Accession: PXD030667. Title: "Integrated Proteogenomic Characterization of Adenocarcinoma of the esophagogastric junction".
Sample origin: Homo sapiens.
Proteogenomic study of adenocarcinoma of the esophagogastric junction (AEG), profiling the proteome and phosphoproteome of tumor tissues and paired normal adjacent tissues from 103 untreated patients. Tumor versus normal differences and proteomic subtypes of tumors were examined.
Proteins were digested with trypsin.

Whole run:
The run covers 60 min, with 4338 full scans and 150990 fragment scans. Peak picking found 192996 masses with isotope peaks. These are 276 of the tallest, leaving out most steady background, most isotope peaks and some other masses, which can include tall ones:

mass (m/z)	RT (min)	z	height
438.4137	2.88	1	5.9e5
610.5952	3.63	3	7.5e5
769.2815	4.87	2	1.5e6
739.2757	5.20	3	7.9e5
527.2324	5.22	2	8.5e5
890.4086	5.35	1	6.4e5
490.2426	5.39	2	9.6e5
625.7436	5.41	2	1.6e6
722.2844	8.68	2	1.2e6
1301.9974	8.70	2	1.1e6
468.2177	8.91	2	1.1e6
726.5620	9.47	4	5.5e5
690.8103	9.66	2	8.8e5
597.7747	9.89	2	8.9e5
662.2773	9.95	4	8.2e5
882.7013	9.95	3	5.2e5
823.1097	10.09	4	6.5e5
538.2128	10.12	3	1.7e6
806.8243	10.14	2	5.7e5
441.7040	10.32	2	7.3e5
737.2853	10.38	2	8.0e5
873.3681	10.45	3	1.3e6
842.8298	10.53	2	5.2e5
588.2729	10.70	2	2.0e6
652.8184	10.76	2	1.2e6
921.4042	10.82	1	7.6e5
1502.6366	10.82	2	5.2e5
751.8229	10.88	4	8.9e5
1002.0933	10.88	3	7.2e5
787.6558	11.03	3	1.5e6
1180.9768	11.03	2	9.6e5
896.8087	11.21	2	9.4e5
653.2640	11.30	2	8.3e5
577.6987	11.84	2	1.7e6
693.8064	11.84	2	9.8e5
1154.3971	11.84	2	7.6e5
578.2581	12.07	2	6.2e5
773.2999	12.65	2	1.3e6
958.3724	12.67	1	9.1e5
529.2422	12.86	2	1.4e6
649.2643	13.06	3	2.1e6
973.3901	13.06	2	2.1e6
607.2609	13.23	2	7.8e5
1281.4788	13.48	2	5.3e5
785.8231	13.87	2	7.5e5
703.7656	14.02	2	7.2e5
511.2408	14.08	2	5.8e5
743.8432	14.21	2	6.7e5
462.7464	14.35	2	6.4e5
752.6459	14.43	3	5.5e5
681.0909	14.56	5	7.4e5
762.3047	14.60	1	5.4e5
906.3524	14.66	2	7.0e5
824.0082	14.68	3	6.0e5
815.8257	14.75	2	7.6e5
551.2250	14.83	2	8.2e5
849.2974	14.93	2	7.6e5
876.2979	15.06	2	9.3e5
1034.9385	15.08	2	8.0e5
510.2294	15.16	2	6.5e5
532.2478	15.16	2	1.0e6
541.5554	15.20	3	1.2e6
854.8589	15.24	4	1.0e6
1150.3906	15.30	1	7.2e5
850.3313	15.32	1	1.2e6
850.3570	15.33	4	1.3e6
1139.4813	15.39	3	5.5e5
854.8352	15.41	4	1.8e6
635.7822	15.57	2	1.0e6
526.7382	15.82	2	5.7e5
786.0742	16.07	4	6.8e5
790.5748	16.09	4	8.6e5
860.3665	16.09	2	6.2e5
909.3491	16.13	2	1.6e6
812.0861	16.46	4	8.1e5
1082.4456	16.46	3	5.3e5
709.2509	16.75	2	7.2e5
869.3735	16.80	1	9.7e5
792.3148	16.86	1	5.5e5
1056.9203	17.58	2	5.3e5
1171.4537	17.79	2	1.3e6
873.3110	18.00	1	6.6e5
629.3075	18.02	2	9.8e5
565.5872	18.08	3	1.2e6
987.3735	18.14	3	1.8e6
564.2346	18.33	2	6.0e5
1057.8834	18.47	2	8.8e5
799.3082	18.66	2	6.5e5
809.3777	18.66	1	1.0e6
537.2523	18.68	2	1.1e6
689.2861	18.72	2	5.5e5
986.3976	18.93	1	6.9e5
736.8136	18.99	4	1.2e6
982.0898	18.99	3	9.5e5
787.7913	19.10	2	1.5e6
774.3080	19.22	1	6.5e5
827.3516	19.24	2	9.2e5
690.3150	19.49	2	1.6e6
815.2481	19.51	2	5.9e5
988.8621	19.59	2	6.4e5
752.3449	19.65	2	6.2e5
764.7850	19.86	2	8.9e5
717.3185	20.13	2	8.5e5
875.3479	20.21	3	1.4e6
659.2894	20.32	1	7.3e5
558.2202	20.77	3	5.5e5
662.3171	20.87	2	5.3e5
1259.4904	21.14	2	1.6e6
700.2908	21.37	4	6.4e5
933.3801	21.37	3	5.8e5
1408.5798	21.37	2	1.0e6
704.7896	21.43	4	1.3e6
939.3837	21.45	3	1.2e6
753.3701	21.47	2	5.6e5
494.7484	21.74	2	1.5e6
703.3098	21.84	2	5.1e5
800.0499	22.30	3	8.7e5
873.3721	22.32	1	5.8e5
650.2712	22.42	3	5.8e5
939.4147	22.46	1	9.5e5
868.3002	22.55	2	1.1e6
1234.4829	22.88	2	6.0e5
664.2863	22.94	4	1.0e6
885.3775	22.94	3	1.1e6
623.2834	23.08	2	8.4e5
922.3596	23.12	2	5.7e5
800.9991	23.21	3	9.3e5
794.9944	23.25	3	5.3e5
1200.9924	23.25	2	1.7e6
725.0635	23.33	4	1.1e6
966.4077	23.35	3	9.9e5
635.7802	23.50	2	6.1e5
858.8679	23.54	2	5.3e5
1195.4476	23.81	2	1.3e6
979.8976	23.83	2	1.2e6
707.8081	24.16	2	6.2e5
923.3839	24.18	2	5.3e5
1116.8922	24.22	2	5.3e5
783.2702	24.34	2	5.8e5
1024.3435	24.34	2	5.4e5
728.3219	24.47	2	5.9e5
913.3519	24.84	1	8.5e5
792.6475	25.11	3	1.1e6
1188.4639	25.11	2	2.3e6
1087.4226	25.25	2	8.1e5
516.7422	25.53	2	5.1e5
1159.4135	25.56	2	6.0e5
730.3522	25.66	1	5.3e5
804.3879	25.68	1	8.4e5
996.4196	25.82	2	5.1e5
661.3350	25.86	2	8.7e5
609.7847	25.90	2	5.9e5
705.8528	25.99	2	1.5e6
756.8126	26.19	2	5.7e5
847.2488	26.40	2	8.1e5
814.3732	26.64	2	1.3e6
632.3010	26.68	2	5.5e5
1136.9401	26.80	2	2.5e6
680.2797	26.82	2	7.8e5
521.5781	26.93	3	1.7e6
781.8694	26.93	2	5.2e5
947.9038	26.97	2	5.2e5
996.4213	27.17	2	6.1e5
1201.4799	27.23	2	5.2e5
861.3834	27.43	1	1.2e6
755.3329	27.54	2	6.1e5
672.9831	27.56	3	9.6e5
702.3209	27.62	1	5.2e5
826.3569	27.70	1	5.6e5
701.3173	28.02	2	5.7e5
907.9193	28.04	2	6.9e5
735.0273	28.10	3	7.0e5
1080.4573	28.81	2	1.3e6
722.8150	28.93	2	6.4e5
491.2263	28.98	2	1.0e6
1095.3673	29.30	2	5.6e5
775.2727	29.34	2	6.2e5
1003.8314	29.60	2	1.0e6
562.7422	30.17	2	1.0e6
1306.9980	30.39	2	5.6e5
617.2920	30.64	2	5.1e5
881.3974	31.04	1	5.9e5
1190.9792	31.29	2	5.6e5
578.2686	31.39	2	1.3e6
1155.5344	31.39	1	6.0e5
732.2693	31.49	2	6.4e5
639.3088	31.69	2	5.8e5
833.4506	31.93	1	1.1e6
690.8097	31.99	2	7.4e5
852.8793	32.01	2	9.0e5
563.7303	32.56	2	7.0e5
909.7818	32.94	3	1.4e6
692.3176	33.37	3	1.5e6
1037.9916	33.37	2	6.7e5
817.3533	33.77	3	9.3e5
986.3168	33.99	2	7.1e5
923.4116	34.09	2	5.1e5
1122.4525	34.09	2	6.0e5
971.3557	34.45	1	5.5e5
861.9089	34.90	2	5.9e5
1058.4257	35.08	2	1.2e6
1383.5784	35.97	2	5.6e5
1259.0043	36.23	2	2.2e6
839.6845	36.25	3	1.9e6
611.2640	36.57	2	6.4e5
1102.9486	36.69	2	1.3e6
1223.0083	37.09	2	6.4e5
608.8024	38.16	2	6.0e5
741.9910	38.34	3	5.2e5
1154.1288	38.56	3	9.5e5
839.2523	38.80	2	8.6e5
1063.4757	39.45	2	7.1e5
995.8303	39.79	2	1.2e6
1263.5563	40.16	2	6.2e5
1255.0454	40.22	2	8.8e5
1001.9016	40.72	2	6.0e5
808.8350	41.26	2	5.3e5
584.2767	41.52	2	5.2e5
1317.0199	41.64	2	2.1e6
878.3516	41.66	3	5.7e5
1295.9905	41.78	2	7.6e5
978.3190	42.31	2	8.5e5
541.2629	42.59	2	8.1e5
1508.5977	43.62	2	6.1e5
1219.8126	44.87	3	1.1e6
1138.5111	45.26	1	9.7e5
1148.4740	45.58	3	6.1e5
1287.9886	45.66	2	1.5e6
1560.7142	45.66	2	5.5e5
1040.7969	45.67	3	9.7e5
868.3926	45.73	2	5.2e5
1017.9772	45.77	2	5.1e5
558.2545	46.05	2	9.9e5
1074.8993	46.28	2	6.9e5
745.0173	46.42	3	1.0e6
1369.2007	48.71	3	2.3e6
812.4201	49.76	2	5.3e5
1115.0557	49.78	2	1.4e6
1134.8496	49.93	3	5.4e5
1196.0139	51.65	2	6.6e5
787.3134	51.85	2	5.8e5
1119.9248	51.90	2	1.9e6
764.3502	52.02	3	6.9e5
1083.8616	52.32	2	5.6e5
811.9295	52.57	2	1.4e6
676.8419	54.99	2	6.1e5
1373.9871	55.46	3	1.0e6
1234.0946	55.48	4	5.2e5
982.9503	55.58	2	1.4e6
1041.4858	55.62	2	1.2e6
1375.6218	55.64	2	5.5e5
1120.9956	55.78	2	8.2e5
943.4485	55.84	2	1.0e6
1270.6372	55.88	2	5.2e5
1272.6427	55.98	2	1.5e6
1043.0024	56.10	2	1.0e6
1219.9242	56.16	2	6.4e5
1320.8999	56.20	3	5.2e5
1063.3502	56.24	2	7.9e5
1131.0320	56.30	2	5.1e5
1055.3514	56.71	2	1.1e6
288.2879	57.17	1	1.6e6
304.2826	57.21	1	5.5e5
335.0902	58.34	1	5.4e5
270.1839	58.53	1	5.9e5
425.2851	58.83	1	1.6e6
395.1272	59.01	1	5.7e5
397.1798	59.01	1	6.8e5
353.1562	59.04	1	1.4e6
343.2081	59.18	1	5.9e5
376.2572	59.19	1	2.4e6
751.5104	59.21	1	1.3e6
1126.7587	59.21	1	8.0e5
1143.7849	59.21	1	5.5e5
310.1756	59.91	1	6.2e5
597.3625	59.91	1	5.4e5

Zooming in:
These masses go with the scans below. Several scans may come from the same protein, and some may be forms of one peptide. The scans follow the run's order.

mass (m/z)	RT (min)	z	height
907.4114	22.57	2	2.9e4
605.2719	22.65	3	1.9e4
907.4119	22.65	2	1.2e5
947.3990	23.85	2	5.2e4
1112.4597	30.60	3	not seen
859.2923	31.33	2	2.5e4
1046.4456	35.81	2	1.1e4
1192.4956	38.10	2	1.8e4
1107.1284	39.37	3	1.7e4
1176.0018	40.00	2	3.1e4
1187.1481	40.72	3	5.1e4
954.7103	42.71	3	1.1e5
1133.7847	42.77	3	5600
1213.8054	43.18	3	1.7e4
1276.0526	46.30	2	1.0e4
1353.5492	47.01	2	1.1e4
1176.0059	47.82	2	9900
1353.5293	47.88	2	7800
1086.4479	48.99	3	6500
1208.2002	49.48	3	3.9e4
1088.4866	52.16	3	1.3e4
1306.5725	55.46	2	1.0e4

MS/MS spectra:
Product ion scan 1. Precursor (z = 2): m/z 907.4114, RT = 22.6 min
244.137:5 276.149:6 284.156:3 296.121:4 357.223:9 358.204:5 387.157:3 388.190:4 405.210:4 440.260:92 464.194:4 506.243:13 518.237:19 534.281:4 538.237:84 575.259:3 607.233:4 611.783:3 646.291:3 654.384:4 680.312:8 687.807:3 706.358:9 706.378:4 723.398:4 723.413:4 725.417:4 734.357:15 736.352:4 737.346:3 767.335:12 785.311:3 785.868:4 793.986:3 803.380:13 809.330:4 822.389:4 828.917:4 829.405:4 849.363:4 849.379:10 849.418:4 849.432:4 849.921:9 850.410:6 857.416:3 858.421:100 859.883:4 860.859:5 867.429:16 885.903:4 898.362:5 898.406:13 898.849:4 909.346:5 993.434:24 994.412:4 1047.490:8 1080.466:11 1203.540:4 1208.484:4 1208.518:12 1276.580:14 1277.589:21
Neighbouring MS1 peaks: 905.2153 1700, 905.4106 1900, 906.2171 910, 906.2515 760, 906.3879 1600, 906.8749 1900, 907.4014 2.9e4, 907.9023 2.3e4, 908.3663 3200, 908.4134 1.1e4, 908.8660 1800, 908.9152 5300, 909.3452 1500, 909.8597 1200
Proposed peptides: {"SRLT(ph)PVSPESSSTEEK": "99%"}
Fragment annotation: 244.137 b(2), 357.223 b(3), 440.260 b(4)-H3PO4, 506.243 y(4), 538.237 b(4), 680.312 y(6), 706.358 a(6), 723.413 b(7)-H3PO4, 734.357 b(6), 767.335 y(7), 803.380 b(7)-H2O, 858.421 precursor-H3PO4++, 898.406 precursor-H2O++, 993.434 y(9), 1047.490 b(9), 1080.466 y(10), 1203.540 b(11)-H2O, 1276.580 y(12), 1277.589 y(12) isotope

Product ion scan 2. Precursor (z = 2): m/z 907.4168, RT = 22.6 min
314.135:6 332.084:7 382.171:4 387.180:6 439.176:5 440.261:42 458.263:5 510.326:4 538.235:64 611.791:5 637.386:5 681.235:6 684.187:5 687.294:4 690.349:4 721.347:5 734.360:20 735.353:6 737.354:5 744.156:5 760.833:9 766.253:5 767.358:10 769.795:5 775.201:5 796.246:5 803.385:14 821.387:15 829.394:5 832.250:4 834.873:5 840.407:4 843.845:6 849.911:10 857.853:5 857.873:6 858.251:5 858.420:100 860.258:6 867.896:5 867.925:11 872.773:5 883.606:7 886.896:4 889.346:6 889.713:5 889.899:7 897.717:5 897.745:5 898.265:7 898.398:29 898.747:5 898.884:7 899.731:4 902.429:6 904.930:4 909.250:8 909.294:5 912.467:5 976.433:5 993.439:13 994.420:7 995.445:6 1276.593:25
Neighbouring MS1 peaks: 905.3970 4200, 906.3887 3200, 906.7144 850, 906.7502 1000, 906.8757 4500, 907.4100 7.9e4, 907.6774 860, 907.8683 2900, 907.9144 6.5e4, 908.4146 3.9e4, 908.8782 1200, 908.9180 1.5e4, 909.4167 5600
Proposed peptides: {"SRLT(ph)PVSPESSSTEEK": "50%", "S(ph)RLTPVSPESSSTEEK": "10%"}
Positional isomers that this scan does not fully resolve.
Fragment annotation, assuming the first: 314.135 internal SPE, 440.261 b(4)-H3PO4, 538.235 b(4), 734.360 b(6), 760.833 b(14)-H2O++, 803.385 b(7)-H2O, 821.387 b(7), 858.420 precursor-H3PO4++, 993.439 y(9), 1276.593 y(12)

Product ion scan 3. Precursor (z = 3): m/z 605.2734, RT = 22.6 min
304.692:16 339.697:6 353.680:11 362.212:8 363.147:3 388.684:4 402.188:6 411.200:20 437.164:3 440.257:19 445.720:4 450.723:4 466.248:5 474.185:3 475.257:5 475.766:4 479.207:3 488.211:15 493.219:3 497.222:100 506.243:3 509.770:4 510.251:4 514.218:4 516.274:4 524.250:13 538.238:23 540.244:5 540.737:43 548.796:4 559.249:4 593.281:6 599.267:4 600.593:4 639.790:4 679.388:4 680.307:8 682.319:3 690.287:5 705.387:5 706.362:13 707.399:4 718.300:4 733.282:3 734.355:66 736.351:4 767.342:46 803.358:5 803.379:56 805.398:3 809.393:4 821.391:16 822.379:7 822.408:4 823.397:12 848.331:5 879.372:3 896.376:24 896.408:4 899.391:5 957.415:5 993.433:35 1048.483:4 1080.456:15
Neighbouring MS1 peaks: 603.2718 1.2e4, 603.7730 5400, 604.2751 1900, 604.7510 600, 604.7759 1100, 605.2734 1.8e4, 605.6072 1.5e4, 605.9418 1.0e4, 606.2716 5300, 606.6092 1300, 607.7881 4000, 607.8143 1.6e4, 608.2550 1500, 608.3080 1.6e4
Same neutral mass as scan 1, at another charge and at about the same time. Shared peaks include that scan's b(4), b(6), y(4), y(6), y(7), y(9) and y(10).
Proposed peptides: {"SRLT(ph)PVSPESSSTEEK": "65%", "S(ph)RLTPVSPESSSTEEK": "30%"}
Positional isomers that this scan does not fully resolve.
Fragment annotation, assuming the first: 362.212 b(7)-H3PO4++, 402.188 b(7)-H2O++, 411.200 b(7)++, 440.257 b(4)-H3PO4, 450.723 b(8)-H2O++, 475.257 b(9)-H3PO4++, 488.211 y(9)-H2O++, 497.222 y(9)++, 506.243 y(4), 510.251 internal PVSPE, 524.250 b(9)++, 538.238 b(4), 540.737 y(10)++, 559.249 b(10)-NH3++, 593.281 y(5), 599.267 precursor-H2O+++, 680.307 y(6), 706.362 a(6), 734.355 b(6), 767.342 y(7), 803.379 b(7)-H2O, 821.391 b(7), 879.372 y(8)-NH3, 896.376 y(8), 993.433 y(9), 1080.456 y(10)

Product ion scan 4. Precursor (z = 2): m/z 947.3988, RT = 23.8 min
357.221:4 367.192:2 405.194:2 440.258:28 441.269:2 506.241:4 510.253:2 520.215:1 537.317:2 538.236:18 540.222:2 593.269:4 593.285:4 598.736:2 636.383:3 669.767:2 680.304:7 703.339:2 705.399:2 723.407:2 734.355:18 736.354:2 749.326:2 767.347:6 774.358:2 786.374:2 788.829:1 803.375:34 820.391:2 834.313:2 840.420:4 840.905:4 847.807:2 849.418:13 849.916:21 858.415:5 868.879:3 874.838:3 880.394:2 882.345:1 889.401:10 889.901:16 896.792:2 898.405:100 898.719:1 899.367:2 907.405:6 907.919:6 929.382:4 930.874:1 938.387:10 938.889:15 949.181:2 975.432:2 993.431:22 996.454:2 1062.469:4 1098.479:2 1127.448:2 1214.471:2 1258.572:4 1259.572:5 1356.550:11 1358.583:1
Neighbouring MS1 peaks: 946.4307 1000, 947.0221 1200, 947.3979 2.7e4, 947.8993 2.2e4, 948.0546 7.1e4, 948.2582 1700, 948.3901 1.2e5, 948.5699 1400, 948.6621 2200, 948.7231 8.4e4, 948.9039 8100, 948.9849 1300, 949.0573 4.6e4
Against scan 1, the neutral mass is about 79.97 Da heavier. The peaks in common include scan 1's b(3), b(4), b(6), y(4), y(6), y(7) and y(9). Moved by the same mass: that scan's b(9) to 1127.448, y(12) to 1356.550.
Proposed peptides: {"SRLT(ph)PVS(ph)PESSSTEEK": "90%", "S(ph)RLTPVS(ph)PESSSTEEK": "10%"}
Positional isomers that this scan does not fully resolve.
Fragment annotation, assuming the first: 357.221 b(3), 405.194 y(3), 440.258 b(4)-H3PO4, 506.241 y(4), 537.317 b(5)-H3PO4, 538.236 b(4), 593.269 y(5), 598.736 b(10)-H2O++, 636.383 b(6)-H3PO4, 669.767 y(12)-H2O++, 680.304 y(6), 734.355 b(6), 749.326 y(7)-H2O, 767.347 y(7), 803.375 b(7)-H3PO4, 898.405 precursor-H3PO4++, 938.387 precursor-H2O++, 938.889 precursor-NH3++, 975.432 y(9)-H2O, 993.431 y(9), 1127.448 b(9), 1214.471 b(10), 1258.572 y(12)-H3PO4, 1259.572 y(12)-H3PO4 isotope, 1356.550 y(12)

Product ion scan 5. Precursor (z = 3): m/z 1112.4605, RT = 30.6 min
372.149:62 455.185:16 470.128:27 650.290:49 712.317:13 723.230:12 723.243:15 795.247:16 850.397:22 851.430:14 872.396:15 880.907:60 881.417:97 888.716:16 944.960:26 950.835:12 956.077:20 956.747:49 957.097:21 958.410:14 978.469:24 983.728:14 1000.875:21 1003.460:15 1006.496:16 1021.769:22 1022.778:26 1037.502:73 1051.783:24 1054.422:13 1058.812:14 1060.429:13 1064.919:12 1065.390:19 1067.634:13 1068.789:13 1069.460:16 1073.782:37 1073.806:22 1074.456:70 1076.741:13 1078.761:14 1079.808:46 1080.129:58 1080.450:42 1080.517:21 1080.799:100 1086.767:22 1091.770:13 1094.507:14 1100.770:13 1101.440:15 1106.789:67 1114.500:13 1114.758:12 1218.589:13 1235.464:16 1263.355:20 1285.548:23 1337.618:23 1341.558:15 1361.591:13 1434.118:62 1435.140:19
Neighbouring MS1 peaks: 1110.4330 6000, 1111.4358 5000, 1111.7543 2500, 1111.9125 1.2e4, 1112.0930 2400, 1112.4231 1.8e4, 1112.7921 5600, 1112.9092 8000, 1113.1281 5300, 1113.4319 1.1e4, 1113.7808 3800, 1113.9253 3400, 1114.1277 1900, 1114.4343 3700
Proposed peptides: {"S(ph)SSQPSSC(cam)C(cam)SDPSKPGGNVEGATQSLAEQM(ox)R": "50%", "SS(ph)SQPSSC(cam)C(cam)SDPSKPGGNVEGATQSLAEQM(ox)R": "20%", "SSS(ph)QPSSC(cam)C(cam)SDPSKPGGNVEGATQSLAEQM(ox)R": "15%"}
Positional isomers that this scan does not fully resolve.
Fragment annotation, assuming the first: 372.149 b(4)-H3PO4, 470.128 b(4), 650.290 y(5), 723.230 b(7)-H2O, 850.397 y(7), 872.396 y(17)-NH3++, 880.907 y(17)++, 944.960 y(18)++, 950.835 b(18)++, 978.469 y(8), 1064.919 b(20)++, 1079.808 precursor-H3PO4+++, 1094.507 y(21)++, 1106.789 precursor-NH3+++, 1263.355 b(11), 1341.558 y(25)++

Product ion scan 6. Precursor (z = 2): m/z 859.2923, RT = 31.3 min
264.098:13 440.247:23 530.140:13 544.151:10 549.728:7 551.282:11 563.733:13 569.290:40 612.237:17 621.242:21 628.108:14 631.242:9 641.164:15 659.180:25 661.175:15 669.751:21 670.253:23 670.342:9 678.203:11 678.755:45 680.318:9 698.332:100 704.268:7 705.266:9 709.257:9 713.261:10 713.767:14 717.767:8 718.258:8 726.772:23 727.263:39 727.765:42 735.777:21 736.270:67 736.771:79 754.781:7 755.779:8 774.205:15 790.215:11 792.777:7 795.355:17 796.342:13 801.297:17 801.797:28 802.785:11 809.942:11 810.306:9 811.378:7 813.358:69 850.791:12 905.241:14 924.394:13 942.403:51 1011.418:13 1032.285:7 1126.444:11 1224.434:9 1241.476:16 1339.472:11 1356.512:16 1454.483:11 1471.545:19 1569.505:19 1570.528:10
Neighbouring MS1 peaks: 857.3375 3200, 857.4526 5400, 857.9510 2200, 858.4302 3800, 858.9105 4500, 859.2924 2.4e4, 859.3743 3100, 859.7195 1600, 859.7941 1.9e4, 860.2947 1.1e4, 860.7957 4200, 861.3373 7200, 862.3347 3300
Proposed peptides: unidentified

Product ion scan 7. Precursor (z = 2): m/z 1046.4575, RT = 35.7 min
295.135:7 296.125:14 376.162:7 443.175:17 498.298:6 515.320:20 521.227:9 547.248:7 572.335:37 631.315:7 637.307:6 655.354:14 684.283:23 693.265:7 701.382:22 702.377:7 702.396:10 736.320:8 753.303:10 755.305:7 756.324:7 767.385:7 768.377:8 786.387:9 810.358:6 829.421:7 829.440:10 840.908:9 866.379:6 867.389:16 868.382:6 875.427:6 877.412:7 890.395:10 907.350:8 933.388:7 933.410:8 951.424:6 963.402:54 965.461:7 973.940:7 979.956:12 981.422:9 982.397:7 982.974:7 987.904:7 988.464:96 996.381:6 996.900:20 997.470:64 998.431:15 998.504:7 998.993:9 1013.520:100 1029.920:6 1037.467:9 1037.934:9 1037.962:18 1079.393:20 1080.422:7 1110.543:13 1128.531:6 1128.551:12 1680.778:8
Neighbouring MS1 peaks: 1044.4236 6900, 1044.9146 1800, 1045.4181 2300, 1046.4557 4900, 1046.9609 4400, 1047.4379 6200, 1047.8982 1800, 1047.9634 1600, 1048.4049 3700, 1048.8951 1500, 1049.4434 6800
Proposed peptides: {"PESEGPSS(ph)LDPSQEGPTGLK": "95%"}
Fragment annotation: 296.125 b(3)-H2O, 443.175 b(4), 515.320 y(5), 572.335 y(6), 684.283 b(7), 701.382 y(7), 753.303 b(8)-H3PO4, 829.440 y(8), 840.908 y(17)-H3PO4++, 933.410 y(18)++, 981.422 b(10)-H3PO4, 997.470 precursor-H3PO4++, 1013.520 y(10), 1079.393 b(10), 1110.543 y(11)-H2O, 1128.551 y(11)

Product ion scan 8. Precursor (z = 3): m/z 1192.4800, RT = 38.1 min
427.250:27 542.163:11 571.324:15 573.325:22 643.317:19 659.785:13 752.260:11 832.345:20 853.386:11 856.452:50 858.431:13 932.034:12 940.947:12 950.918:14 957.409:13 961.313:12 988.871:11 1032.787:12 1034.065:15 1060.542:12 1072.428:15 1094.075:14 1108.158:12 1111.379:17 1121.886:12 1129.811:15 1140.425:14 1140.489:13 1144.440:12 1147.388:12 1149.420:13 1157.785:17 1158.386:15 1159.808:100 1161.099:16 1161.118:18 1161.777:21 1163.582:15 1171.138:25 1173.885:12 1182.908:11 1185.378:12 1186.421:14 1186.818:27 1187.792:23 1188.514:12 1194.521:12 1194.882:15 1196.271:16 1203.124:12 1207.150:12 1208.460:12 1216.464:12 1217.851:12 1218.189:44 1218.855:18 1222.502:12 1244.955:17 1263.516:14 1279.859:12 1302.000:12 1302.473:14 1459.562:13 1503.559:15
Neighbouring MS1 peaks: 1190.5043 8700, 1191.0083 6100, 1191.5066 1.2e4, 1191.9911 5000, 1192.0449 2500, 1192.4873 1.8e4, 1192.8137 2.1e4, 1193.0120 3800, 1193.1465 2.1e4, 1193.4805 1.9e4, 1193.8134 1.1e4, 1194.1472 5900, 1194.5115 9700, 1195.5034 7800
Proposed peptides: {"IALESEGRPEEQM(ox)ES(ph)DNC(cam)SGGDDDWTHLSSK": "40%", "IALESEGRPEEQM(ox)ESDNC(cam)S(ph)GGDDDWTHLSSK": "35%"}
Positional isomers that this scan does not fully resolve.
Fragment annotation, assuming the first: 427.250 b(4), 571.324 y(5), 643.317 b(6), 856.452 b(8), 858.431 y(7), 957.409 b(17)-H3PO4++, 1149.420 b(20)-H2O++, 1159.808 precursor-H3PO4+++, 1171.138 precursor-CH4SO+++, 1173.885 y(20)-H2O++, 1182.908 y(20)++, 1186.818 precursor-NH3+++, 1302.000 b(23)++

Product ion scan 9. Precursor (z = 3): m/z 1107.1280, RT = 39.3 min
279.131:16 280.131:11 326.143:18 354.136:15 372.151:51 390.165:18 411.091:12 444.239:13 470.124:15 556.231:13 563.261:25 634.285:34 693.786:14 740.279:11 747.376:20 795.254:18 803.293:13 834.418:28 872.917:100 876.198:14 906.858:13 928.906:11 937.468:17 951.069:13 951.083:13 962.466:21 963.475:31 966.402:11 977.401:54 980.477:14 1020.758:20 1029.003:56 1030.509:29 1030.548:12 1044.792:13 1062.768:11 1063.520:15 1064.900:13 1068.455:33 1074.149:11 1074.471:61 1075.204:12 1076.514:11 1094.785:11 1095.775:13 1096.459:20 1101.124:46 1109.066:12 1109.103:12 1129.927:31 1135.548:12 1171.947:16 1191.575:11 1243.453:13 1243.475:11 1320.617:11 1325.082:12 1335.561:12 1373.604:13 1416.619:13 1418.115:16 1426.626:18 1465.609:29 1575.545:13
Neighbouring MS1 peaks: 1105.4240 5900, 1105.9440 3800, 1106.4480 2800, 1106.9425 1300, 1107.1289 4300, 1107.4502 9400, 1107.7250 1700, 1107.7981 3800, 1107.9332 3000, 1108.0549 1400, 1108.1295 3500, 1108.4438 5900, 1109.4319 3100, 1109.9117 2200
Proposed peptides: {"SSSQPSS(ph)C(cam)C(cam)SDPSKPGGNVEGATQSLAEQMR": "40%", "SSSQPSSC(cam)C(cam)S(ph)DPSKPGGNVEGATQSLAEQMR": "35%", "SSSQPS(ph)SC(cam)C(cam)SDPSKPGGNVEGATQSLAEQMR": "5%"}
Positional isomers that this scan does not fully resolve.
Fragment annotation, assuming the first: 326.143 internal PGGN, 372.151 b(4)-H2O, 390.165 b(4), 556.231 b(6)-H2O, 563.261 y(4), 747.376 y(6), 803.293 b(8)-H3PO4, 834.418 y(7), 872.917 y(17)++, 962.466 y(8), 980.477 y(19)++, 1029.003 y(20)++, 1063.520 y(9), 1064.900 b(20)++, 1074.471 precursor-H3PO4+++, 1101.124 precursor-H2O+++, 1191.575 y(11), 1243.475 b(24)++, 1320.617 y(12), 1416.619 y(27)-H3PO4++, 1465.609 y(27)++, 1575.545 b(14)

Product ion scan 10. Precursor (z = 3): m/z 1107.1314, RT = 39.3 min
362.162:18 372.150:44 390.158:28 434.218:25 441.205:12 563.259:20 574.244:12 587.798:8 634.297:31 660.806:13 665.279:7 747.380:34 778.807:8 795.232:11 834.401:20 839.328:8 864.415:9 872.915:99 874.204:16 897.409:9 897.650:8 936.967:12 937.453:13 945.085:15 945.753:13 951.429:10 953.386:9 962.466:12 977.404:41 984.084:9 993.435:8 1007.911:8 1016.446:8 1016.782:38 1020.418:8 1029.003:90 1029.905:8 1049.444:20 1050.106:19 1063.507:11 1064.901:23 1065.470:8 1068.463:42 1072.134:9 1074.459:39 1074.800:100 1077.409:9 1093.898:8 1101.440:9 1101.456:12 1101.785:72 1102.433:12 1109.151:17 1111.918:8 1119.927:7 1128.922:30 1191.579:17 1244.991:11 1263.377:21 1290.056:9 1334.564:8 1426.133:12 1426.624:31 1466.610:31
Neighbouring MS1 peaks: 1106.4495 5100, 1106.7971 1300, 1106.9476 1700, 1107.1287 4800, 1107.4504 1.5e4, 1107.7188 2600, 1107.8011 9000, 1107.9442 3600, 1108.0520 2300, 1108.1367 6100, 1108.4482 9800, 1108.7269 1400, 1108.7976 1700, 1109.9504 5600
Proposed peptides: {"SSSQPSS(ph)C(cam)C(cam)SDPSKPGGNVEGATQSLAEQMR": "60%", "SSSQPSSC(cam)C(cam)S(ph)DPSKPGGNVEGATQSLAEQMR": "20%", "S(ph)SSQPSSC(cam)C(cam)SDPSKPGGNVEGATQSLAEQMR": "5%"}
Positional isomers that this scan does not fully resolve.
Fragment annotation, assuming the first: 372.150 b(4)-H2O, 390.158 b(4), 434.218 y(3), 563.259 y(4), 574.244 b(6), 634.297 y(5), 660.806 y(12)++, 747.380 y(6), 834.401 y(7), 864.415 y(17)-NH3++, 872.915 y(17)++, 936.967 y(18)++, 962.466 y(8), 1029.003 y(20)++, 1063.507 y(9), 1064.901 b(20)++, 1074.459 precursor-H3PO4+++, 1074.800 precursor-H3PO4+++ isotope, 1101.456 precursor-NH3+++, 1119.927 b(22)-H2O++, 1128.922 b(22)++, 1191.579 y(11), 1263.377 b(11), 1290.056 y(24)++

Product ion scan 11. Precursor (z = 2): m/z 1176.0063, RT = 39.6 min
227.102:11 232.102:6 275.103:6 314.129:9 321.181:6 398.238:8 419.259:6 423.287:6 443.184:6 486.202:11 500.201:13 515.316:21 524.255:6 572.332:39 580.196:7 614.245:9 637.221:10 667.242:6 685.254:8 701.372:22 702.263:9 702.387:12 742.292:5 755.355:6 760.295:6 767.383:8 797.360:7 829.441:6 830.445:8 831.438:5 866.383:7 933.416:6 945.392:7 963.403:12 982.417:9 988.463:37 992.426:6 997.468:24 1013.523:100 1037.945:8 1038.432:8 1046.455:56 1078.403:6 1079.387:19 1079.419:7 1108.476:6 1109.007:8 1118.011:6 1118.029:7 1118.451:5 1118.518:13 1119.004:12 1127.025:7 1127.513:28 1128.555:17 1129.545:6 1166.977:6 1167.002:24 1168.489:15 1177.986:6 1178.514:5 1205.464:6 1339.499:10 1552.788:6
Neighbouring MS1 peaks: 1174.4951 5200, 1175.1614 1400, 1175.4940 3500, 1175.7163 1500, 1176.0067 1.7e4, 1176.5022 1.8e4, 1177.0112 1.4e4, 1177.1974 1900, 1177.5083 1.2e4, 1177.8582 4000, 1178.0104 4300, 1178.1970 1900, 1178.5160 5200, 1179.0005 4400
Proposed peptides: {"QMPESEGPSS(ph)LDPSQEGPTGLK": "45%", "QMPESEGPS(ph)SLDPSQEGPTGLK": "40%"}
Positional isomers that this scan does not fully resolve.
Fragment annotation, assuming the first: 227.102 internal PE, 486.202 b(4), 500.201 internal PESEG, 515.316 y(5), 572.332 y(6), 580.196 internal PSS(ph)LD, 685.254 b(6)-NH3, 701.372 y(7), 702.263 b(6), 829.441 y(8), 933.416 y(18)++, 997.468 y(20)-H3PO4++, 1013.523 y(10), 1037.945 y(20)-NH3++, 1046.455 y(20)++, 1127.025 precursor-H3PO4++, 1128.555 y(11), 1167.002 precursor-H2O++, 1205.464 b(11)-H2O

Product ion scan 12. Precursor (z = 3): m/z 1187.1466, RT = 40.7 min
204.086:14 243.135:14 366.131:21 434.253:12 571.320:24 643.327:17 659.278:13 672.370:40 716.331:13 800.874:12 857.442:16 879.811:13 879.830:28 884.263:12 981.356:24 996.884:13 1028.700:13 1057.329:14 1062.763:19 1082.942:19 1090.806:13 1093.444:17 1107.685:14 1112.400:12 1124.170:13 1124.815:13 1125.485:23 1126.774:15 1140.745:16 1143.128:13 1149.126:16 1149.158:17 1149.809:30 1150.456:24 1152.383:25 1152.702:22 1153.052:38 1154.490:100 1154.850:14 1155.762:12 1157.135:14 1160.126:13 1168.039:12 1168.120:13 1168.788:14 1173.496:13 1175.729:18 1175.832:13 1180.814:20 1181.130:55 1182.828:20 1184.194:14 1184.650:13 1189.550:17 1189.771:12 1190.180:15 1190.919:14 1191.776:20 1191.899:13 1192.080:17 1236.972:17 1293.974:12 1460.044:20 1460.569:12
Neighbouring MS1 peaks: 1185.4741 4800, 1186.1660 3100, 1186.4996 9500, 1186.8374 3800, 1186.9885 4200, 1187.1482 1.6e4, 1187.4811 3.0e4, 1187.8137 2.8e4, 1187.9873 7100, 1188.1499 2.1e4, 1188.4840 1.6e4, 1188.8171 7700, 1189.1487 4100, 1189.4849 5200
Proposed peptides: {"IALES(ph)EGRPEEQMESDNC(cam)SGGDDDWTHLSSK": "25%", "IALESEGRPEEQMESDNC(cam)S(ph)GGDDDWTHLSSK": "20%", "IALESEGRPEEQMES(ph)DNC(cam)SGGDDDWTHLSSK": "10%"}
Positional isomers that this scan does not fully resolve.
Fragment annotation, assuming the first: 434.253 y(4), 571.320 y(5), 659.278 y(12)++, 672.370 y(6), 996.884 y(18)-NH3++, 1150.456 b(20)++, 1154.490 precursor-H3PO4+++, 1181.130 precursor-H2O+++, 1293.974 b(23)++

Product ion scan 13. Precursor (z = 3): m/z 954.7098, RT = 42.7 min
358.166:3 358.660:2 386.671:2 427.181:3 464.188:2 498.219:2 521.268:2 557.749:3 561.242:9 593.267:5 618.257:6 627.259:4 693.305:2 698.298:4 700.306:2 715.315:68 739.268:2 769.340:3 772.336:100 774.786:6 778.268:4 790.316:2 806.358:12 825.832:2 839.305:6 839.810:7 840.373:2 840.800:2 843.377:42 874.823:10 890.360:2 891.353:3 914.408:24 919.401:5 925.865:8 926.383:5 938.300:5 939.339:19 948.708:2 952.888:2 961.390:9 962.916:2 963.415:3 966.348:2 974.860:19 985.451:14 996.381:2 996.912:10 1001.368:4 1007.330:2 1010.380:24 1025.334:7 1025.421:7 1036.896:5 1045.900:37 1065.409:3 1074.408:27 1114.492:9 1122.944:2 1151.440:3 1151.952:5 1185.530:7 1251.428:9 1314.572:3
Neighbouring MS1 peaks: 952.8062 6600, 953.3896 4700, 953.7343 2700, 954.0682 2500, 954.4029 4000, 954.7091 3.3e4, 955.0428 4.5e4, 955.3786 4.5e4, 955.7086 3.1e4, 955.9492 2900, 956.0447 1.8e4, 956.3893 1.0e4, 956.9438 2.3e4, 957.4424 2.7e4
Proposed peptides: {"RFS(ph)FC(cam)C(cam)SPEPEAEAEAAAGPGPC(cam)ER": "98%"}
Fragment annotation: 358.166 y(6)++, 386.671 y(7)++, 427.181 internal EPEA, 464.188 y(3), 498.219 internal PEAEA, 557.749 y(11)++, 561.242 y(4), 593.267 y(12)++, 618.257 y(5), 627.259 internal PEAEAE, 693.305 y(14)++, 698.298 y(6)-NH3, 715.315 y(6), 739.268 b(11)++, 772.336 y(7), 774.786 b(12)++, 778.268 b(5), 790.316 b(13)-H3PO4++, 806.358 y(16)++, 825.832 b(14)-H3PO4++, 839.305 b(13)++, 839.810 b(13)++ isotope, 843.377 y(8), 874.823 b(14)++, 890.360 b(15)-H3PO4++, 914.408 y(9), 919.401 y(18)++, 925.865 b(16)-H3PO4++, 938.300 b(6), 939.339 b(15)++, 948.708 precursor-H2O+++, 961.390 b(17)-H3PO4++, 962.916 y(19)++, 963.415 y(19)++ isotope, 966.348 b(16)-NH3++, 974.860 b(16)++, 985.451 y(10), 996.912 b(18)-H3PO4++, 1001.368 b(17)-H2O++, 1007.330 b(7)-H2O, 1010.380 b(17)++, 1025.334 b(7), 1025.421 b(19)-H3PO4++, 1036.896 b(18)-H2O++, 1045.900 b(18)++, 1065.409 b(19)-H2O++, 1074.408 b(19)++, 1114.492 y(11), 1122.944 b(20)++, 1151.440 b(21)++, 1151.952 b(21)++ isotope, 1185.530 y(12), 1251.428 b(9), 1314.572 y(13)

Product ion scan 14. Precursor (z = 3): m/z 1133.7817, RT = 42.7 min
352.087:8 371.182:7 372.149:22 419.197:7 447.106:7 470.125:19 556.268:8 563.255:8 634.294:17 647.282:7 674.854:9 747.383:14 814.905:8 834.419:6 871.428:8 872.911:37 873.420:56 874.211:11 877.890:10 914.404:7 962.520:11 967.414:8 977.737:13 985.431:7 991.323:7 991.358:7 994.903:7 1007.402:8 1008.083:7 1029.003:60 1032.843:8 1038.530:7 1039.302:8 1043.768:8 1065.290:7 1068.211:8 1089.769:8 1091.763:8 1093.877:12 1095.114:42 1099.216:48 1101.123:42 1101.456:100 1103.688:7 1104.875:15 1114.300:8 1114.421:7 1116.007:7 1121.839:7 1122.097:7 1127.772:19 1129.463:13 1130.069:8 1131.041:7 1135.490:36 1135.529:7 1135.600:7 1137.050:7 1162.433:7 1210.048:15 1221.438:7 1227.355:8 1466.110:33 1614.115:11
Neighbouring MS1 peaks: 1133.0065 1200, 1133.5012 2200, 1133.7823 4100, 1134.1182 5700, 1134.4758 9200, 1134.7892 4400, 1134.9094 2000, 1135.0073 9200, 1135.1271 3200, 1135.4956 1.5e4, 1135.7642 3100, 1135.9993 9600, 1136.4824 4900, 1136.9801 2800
Proposed peptides: {"S(ph)SSQPS(ph)SC(cam)C(cam)SDPSKPGGNVEGATQSLAEQMR": "25%", "S(ph)SSQPSS(ph)C(cam)C(cam)SDPSKPGGNVEGATQSLAEQMR": "25%", "SS(ph)SQPS(ph)SC(cam)C(cam)SDPSKPGGNVEGATQSLAEQMR": "10%", "SS(ph)SQPSS(ph)C(cam)C(cam)SDPSKPGGNVEGATQSLAEQMR": "10%"}
Positional isomers that this scan does not fully resolve.
Fragment annotation, assuming the first: 352.087 internal PS(ph)S, 372.149 b(4)-H3PO4, 470.125 b(4), 563.255 y(4), 634.294 y(5), 747.383 y(6), 834.419 y(7), 872.911 y(17)++, 873.420 y(17)++ isotope, 991.358 b(19)-H3PO4++, 1029.003 y(20)++, 1101.123 precursor-H3PO4+++, 1101.456 precursor-H3PO4+++ isotope, 1104.875 b(20)++, 1127.772 precursor-H2O+++, 1210.048 y(23)++

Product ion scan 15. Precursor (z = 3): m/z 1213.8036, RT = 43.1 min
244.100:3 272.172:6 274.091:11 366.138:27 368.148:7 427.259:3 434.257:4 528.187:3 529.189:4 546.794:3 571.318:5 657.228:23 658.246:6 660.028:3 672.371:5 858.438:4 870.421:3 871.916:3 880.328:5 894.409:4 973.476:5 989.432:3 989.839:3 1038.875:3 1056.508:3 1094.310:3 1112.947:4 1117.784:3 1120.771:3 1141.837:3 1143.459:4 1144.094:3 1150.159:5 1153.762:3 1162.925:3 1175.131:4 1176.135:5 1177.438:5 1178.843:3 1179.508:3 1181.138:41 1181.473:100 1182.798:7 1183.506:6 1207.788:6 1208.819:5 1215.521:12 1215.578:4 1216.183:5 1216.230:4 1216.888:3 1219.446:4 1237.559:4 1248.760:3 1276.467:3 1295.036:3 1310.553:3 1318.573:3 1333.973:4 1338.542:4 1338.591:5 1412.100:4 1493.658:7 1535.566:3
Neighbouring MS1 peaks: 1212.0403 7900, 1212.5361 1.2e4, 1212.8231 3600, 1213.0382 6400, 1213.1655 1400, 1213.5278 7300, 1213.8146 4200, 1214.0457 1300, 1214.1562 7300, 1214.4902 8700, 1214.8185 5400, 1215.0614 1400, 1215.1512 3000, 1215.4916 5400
Proposed peptides: {"IALES(ph)EGRPEEQMESDNC(cam)S(ph)GGDDDWTHLSSK": "45%", "IALES(ph)EGRPEEQMES(ph)DNC(cam)SGGDDDWTHLSSK": "30%", "IALESEGRPEEQMES(ph)DNC(cam)S(ph)GGDDDWTHLSSK": "15%"}
Positional isomers that this scan does not fully resolve.
Fragment annotation, assuming the first: 427.259 b(4), 434.257 y(4), 571.318 y(5), 672.371 y(6), 858.438 y(7), 973.476 y(8), 1112.947 b(19)-H3PO4++, 1181.138 precursor-H3PO4+++, 1181.473 precursor-H3PO4+++ isotope, 1207.788 precursor-H2O+++, 1276.467 b(22)++, 1333.973 b(23)++

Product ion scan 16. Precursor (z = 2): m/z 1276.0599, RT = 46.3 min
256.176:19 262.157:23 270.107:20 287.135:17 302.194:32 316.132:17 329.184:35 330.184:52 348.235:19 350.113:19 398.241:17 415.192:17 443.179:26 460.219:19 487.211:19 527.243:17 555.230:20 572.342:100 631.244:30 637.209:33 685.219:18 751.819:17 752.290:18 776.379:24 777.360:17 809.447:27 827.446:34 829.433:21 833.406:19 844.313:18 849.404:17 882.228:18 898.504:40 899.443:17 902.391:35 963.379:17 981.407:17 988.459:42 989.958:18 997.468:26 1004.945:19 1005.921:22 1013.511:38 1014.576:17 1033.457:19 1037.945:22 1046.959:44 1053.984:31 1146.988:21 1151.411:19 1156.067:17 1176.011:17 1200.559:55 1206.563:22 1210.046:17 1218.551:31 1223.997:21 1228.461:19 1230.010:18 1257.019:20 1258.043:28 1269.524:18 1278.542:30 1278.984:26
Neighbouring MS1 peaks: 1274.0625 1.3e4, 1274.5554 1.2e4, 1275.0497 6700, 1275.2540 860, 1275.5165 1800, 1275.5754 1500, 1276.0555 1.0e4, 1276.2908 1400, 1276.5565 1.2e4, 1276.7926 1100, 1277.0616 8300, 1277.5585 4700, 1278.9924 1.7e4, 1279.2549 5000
Proposed peptides: {"SLQMPESEGPSS(ph)LDPSQEGPTGLK": "40%", "SLQMPESEGPS(ph)SLDPSQEGPTGLK": "15%"}
Positional isomers that this scan does not fully resolve.
Fragment annotation, assuming the first: 329.184 b(3), 443.179 internal PESE, 460.219 b(4), 572.342 y(6), 776.379 y(16)-H3PO4++, 829.433 y(8), 899.443 y(9)-NH3, 902.391 b(8), 997.468 y(20)-H3PO4++, 1013.511 y(10), 1037.945 y(20)-NH3++, 1176.011 y(22)++

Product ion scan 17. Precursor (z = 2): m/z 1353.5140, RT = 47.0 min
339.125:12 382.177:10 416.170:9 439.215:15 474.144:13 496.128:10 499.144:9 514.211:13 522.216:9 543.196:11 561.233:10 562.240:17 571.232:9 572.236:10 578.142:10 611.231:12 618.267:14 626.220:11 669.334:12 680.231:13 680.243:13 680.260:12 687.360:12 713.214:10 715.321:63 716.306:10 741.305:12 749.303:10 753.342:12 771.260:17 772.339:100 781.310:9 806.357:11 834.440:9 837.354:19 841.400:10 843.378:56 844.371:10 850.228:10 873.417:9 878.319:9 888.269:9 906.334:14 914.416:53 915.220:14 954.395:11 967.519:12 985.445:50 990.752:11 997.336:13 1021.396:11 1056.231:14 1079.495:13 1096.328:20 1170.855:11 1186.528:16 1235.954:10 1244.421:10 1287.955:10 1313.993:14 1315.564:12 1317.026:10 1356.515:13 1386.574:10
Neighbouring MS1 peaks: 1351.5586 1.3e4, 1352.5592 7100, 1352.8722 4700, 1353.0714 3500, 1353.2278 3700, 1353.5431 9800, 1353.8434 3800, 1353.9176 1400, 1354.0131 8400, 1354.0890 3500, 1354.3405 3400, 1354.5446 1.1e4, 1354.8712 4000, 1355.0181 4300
Relative to scan 13, the neutral mass is about 156.09 Da lighter. Shared peaks include scan 13's y(5), y(6), y(7), y(8), y(9), y(10) and y(16)++.
Proposed peptides: {"FSFC(cam)C(cam)S(ph)PEPEAEAEAAAGPGPC(cam)ER": "90%"}
Fragment annotation: 382.177 b(3), 618.267 y(5), 715.321 y(6), 771.260 b(6)-H3PO4, 772.339 y(7), 806.357 y(16)++, 843.378 y(8), 914.416 y(9), 985.445 y(10)

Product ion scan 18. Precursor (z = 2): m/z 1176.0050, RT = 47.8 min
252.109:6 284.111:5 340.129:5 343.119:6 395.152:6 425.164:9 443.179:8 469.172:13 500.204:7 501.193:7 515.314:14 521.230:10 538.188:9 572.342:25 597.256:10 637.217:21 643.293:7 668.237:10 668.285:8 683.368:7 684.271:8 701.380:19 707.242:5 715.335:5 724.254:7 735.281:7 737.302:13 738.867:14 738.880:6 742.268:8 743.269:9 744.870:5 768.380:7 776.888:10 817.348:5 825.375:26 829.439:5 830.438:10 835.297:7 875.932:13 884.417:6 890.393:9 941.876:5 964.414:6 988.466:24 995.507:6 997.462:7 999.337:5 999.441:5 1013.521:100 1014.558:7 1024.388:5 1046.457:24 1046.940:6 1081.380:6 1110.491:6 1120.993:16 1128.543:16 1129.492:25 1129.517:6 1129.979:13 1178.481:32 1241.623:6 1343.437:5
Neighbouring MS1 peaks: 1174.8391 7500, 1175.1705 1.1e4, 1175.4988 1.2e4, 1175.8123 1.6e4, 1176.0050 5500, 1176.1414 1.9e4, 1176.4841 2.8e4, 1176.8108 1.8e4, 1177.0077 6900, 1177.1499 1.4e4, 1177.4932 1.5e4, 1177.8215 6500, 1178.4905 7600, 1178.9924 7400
Compared with scan 7, this peptide measures about 259.10 Da heavier. Shared peaks include that scan's y(5), y(6), y(7), y(8), y(10) and y(11).
Proposed peptides: {"QMPESEGPSS(ph)LDPSQEGPTGLK": "50%", "QMPESEGPS(ph)SLDPSQEGPTGLK": "35%"}
Positional isomers that this scan does not fully resolve.
Fragment annotation, assuming the first: 340.129 b(3)-NH3, 443.179 internal PESE, 469.172 b(4)-NH3, 515.314 y(5), 572.342 y(6), 683.368 y(7)-H2O, 684.271 b(6)-H2O, 701.380 y(7), 742.268 b(7)-NH3, 825.375 y(16)++, 829.439 y(8), 884.417 y(18)-H3PO4++, 995.507 y(10)-H2O, 997.462 y(20)-H3PO4++, 1013.521 y(10), 1046.457 y(20)++, 1128.543 y(11), 1241.623 y(12)

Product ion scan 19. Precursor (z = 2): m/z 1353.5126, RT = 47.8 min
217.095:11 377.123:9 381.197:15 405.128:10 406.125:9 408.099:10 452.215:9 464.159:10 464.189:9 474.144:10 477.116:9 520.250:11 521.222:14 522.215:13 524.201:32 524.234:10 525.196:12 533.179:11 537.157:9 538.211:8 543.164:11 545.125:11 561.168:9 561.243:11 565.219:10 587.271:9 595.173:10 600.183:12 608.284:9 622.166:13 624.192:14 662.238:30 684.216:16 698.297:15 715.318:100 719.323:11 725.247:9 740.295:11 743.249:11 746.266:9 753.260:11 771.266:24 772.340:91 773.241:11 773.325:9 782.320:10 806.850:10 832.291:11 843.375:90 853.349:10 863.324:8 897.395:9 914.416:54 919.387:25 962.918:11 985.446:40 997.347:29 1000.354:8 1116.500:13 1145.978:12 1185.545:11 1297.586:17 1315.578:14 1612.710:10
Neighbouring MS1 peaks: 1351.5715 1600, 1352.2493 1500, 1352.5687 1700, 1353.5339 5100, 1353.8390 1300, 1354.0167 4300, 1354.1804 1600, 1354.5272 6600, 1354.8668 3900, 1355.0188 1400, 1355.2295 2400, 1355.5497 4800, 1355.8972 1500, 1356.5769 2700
Same precursor as scan 17. A modification may sit on another residue here, which would move the fragments between the two sites. Recurring here: that scan's y(6), y(7), y(8), y(9) and y(10).
Proposed peptides: {"FS(ph)FC(cam)C(cam)SPEPEAEAEAAAGPGPC(cam)ER": "90%", "FSFC(cam)C(cam)S(ph)PEPEAEAEAAAGPGPC(cam)ER": "5%"}
Positional isomers that this scan does not fully resolve.
Fragment annotation, assuming the first: 217.095 b(2)-H3PO4, 408.099 internal C(cam)C(cam)S, 464.189 y(3), 524.201 b(4)-H3PO4, 524.234 internal PEPEA, 561.243 y(4), 622.166 b(4), 684.216 b(5)-H3PO4, 698.297 y(6)-NH3, 715.318 y(6), 771.266 b(6)-H3PO4, 772.340 y(7), 843.375 y(8), 897.395 y(9)-NH3, 914.416 y(9), 919.387 y(18)++, 962.918 y(19)++, 985.446 y(10), 997.347 b(8)-H3PO4, 1185.545 y(12)

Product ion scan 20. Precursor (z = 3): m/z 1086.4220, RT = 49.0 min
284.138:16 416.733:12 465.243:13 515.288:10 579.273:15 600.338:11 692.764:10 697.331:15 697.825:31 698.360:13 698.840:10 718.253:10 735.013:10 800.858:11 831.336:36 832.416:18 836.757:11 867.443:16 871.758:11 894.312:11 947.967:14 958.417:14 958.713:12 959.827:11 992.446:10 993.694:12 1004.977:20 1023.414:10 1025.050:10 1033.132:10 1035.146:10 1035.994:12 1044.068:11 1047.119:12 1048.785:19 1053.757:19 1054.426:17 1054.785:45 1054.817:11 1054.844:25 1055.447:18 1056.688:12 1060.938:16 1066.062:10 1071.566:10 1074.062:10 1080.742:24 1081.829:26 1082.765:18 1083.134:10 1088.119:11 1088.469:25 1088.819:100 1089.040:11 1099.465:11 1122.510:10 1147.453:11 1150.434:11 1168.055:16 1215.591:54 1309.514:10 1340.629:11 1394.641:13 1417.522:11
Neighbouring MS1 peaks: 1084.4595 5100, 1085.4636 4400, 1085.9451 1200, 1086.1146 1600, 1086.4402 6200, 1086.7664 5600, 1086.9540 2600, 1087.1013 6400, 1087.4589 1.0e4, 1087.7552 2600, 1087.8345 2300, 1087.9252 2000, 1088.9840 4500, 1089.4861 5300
Proposed peptides: {"IALESEGRPEEQMESDNC(cam)SGGDDDWT(ph)HL": "20%", "IALESEGRPEEQMESDNC(cam)S(ph)GGDDDWTHL": "15%", "IALES(ph)EGRPEEQMESDNC(cam)SGGDDDWTHL": "5%"}
Positional isomers that this scan does not fully resolve.
Fragment annotation, assuming the first: 894.312 y(15)++, 958.417 b(17)++, 959.827 y(16)++, 1025.050 y(26)+++, 1053.757 precursor-H3PO4+++, 1080.742 precursor-NH3+++

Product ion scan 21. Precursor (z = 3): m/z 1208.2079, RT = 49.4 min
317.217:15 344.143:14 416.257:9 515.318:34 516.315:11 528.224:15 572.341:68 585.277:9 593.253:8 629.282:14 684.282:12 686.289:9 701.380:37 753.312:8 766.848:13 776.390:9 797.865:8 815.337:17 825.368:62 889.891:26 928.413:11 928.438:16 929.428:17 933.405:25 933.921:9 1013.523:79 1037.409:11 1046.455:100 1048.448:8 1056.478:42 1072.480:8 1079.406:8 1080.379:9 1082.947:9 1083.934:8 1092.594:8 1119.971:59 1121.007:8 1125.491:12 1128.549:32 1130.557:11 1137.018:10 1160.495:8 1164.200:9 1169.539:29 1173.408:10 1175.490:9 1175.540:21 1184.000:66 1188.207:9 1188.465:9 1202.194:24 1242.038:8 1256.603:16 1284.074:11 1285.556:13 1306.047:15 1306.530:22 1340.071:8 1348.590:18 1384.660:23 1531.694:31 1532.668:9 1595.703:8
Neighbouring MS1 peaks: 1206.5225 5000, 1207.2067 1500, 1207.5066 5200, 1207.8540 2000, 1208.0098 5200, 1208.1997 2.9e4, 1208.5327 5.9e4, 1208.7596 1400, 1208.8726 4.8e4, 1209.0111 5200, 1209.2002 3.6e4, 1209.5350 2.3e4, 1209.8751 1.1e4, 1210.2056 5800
Compared with scan 7, the neutral mass is about 1530.70 Da heavier. Shared peaks include that scan's y(5), y(6), y(7), y(10), y(11) and y(18)++.
Proposed peptides: {"EVDPSTGELQSLQM(ox)PESEGPSS(ph)LDPSQEGPTGLK": "55%", "EVDPSTGELQSLQM(ox)PESEGPS(ph)SLDPSQEGPTGLK": "40%"}
Positional isomers that this scan does not fully resolve.
Fragment annotation, assuming the first: 317.217 y(3), 344.143 b(3), 515.318 y(5), 528.224 b(5), 572.341 y(6), 629.282 b(6), 686.289 b(7), 701.380 y(7), 776.390 y(16)-H3PO4++, 815.337 b(8), 825.368 y(16)++, 889.891 y(17)++, 928.438 b(9), 933.405 y(18)++, 1013.523 y(10), 1046.455 y(20)++, 1056.478 b(10), 1119.971 y(21)++, 1125.491 b(11)-H2O, 1128.549 y(11), 1175.490 y(22)-NH3++, 1175.540 precursor-H3PO4+++, 1184.000 y(22)++, 1202.194 precursor-H2O+++, 1256.603 b(12), 1284.074 y(24)++, 1384.660 b(13), 1531.694 b(14)

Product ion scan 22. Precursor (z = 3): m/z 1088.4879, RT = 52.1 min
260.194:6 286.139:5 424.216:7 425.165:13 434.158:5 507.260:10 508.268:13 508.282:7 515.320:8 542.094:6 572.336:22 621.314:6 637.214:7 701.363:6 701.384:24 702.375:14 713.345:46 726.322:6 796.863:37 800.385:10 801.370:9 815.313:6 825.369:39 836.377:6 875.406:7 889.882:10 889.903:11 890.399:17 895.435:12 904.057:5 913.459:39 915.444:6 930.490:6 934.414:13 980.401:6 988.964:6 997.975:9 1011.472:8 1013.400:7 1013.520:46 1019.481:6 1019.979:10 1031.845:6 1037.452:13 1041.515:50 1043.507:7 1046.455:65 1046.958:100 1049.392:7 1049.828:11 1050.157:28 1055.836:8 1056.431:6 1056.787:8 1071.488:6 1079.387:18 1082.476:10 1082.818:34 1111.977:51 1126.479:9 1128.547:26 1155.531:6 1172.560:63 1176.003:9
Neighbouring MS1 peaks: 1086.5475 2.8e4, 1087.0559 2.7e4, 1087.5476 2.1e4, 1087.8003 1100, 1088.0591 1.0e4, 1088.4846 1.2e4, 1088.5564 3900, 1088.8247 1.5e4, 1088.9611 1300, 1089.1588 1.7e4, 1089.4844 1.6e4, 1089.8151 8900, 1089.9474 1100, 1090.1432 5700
Relative to scan 7, the neutral mass is about 1171.54 Da heavier. Recurring here: scan 7's y(5), y(6), y(7), y(10) and y(11).
Proposed peptides: {"PSTGELQSLQMPESEGPSS(ph)LDPSQEGPTGLK": "65%", "PSTGELQSLQMPESEGPS(ph)SLDPSQEGPTGLK": "35%"}
Positional isomers that this scan does not fully resolve.
Fragment annotation, assuming the first: 260.194 y(2), 286.139 b(3), 507.260 y(10)++, 515.320 y(5), 572.336 y(6), 621.314 y(12)++, 701.384 y(7), 713.345 b(7), 796.863 y(15)++, 800.385 b(8), 825.369 y(16)++, 889.903 y(17)++, 890.399 y(17)++ isotope, 895.435 b(9)-H2O, 913.459 b(9), 1013.520 y(10), 1037.452 y(20)-H2O++, 1041.515 b(10), 1046.455 y(20)++, 1046.958 y(20)++ isotope, 1055.836 precursor-H3PO4+++, 1082.476 precursor-H2O+++, 1082.818 precursor-NH3+++, 1111.977 y(21)++, 1128.547 y(11), 1155.531 b(11)-NH3, 1172.560 b(11), 1176.003 y(22)++

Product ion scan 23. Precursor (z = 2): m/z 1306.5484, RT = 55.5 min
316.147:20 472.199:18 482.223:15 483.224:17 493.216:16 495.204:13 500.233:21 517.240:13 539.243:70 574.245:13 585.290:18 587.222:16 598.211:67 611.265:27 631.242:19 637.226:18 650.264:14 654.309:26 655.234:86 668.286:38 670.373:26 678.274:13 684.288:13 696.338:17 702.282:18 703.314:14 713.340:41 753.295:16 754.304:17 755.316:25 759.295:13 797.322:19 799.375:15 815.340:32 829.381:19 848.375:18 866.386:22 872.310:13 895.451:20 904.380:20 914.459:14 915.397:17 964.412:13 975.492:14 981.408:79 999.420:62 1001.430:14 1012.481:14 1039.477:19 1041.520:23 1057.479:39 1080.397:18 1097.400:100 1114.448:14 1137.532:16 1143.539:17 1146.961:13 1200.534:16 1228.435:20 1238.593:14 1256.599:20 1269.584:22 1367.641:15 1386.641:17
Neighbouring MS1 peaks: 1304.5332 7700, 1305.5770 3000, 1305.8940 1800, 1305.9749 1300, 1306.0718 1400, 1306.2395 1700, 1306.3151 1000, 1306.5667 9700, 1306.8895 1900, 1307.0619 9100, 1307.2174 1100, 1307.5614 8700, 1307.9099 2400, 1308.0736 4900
Proposed peptides: {"EVDPSTGELQSLQMPESEGPSS(ph)LD": "75%", "EVDPSTGELQSLQMPESEGPS(ph)SLD": "15%"}
Positional isomers that this scan does not fully resolve.
Fragment annotation, assuming the first: 316.147 a(3), 472.199 internal PSTGE, 500.233 y(5)-H3PO4, 585.290 internal PSTGEL, 598.211 y(5), 611.265 b(6)-H2O, 637.226 y(6)-H2O, 655.234 y(6), 668.286 b(7)-H2O, 797.322 b(8)-H2O, 815.340 b(8), 999.420 y(10)-H3PO4, 1097.400 y(10), 1228.435 y(11), 1238.593 b(12)-H2O, 1256.599 b(12), 1367.641 b(13)-NH3

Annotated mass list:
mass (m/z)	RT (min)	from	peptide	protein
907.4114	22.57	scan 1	SRLT(ph)PVSPESSSTEEK	SQSTM1
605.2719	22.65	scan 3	SRLT(ph)PVSPESSSTEEK (site uncertain)	SQSTM1
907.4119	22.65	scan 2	SRLT(ph)PVSPESSSTEEK (only a guess)	SQSTM1, if the peptide is right
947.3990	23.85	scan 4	SRLT(ph)PVS(ph)PESSSTEEK (site uncertain)	SQSTM1
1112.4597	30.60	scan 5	S(ph)SSQPSSC(cam)C(cam)SDPSKPGGNVEGATQSLAEQM(ox)R (site uncertain)	SQSTM1
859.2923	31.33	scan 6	unknown	-
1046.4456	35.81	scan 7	PESEGPSS(ph)LDPSQEGPTGLK	SQSTM1
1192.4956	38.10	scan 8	IALESEGRPEEQM(ox)ES(ph)DNC(cam)SGGDDDWTHLSSK (only a guess)	SQSTM1, if the peptide is right
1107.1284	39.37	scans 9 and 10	SSSQPSS(ph)C(cam)C(cam)SDPSKPGGNVEGATQSLAEQMR (site uncertain)	SQSTM1
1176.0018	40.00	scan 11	QMPESEGPSS(ph)LDPSQEGPTGLK (site uncertain)	SQSTM1
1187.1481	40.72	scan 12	IALES(ph)EGRPEEQMESDNC(cam)SGGDDDWTHLSSK (only a guess)	SQSTM1, if the peptide is right
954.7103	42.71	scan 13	RFS(ph)FC(cam)C(cam)SPEPEAEAEAAAGPGPC(cam)ER	SQSTM1
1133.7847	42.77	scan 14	S(ph)SSQPS(ph)SC(cam)C(cam)SDPSKPGGNVEGATQSLAEQMR (only a guess)	SQSTM1, if the peptide is right
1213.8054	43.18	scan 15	IALES(ph)EGRPEEQMESDNC(cam)S(ph)GGDDDWTHLSSK (site uncertain)	SQSTM1
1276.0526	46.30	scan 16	SLQMPESEGPSS(ph)LDPSQEGPTGLK (only a guess)	SQSTM1, if the peptide is right
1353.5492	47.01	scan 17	FSFC(cam)C(cam)S(ph)PEPEAEAEAAAGPGPC(cam)ER	SQSTM1
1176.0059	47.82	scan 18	QMPESEGPSS(ph)LDPSQEGPTGLK (site uncertain)	SQSTM1
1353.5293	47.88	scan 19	FS(ph)FC(cam)C(cam)SPEPEAEAEAAAGPGPC(cam)ER (site uncertain)	SQSTM1
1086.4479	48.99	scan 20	IALESEGRPEEQMESDNC(cam)SGGDDDWT(ph)HL (only a guess)	SQSTM1, if the peptide is right
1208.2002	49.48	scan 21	EVDPSTGELQSLQM(ox)PESEGPSS(ph)LDPSQEGPTGLK (site uncertain)	SQSTM1
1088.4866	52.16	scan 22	PSTGELQSLQMPESEGPSS(ph)LDPSQEGPTGLK (site uncertain)	SQSTM1
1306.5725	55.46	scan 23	EVDPSTGELQSLQMPESEGPSS(ph)LD (site uncertain)	SQSTM1

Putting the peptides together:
- Scans 1, 3, 4, 5, 7, 9, 10, 11, 13, 15, 17, 18, 19, 21, 22 and 23: 10 peptides of Sequestosome-1 (SQSTM1, Q13501). These scans cover residues 22-46, 266-312 and 314-378 of its 440 residues. Scans 2, 8, 12, 14, 16 and 20 may belong here too.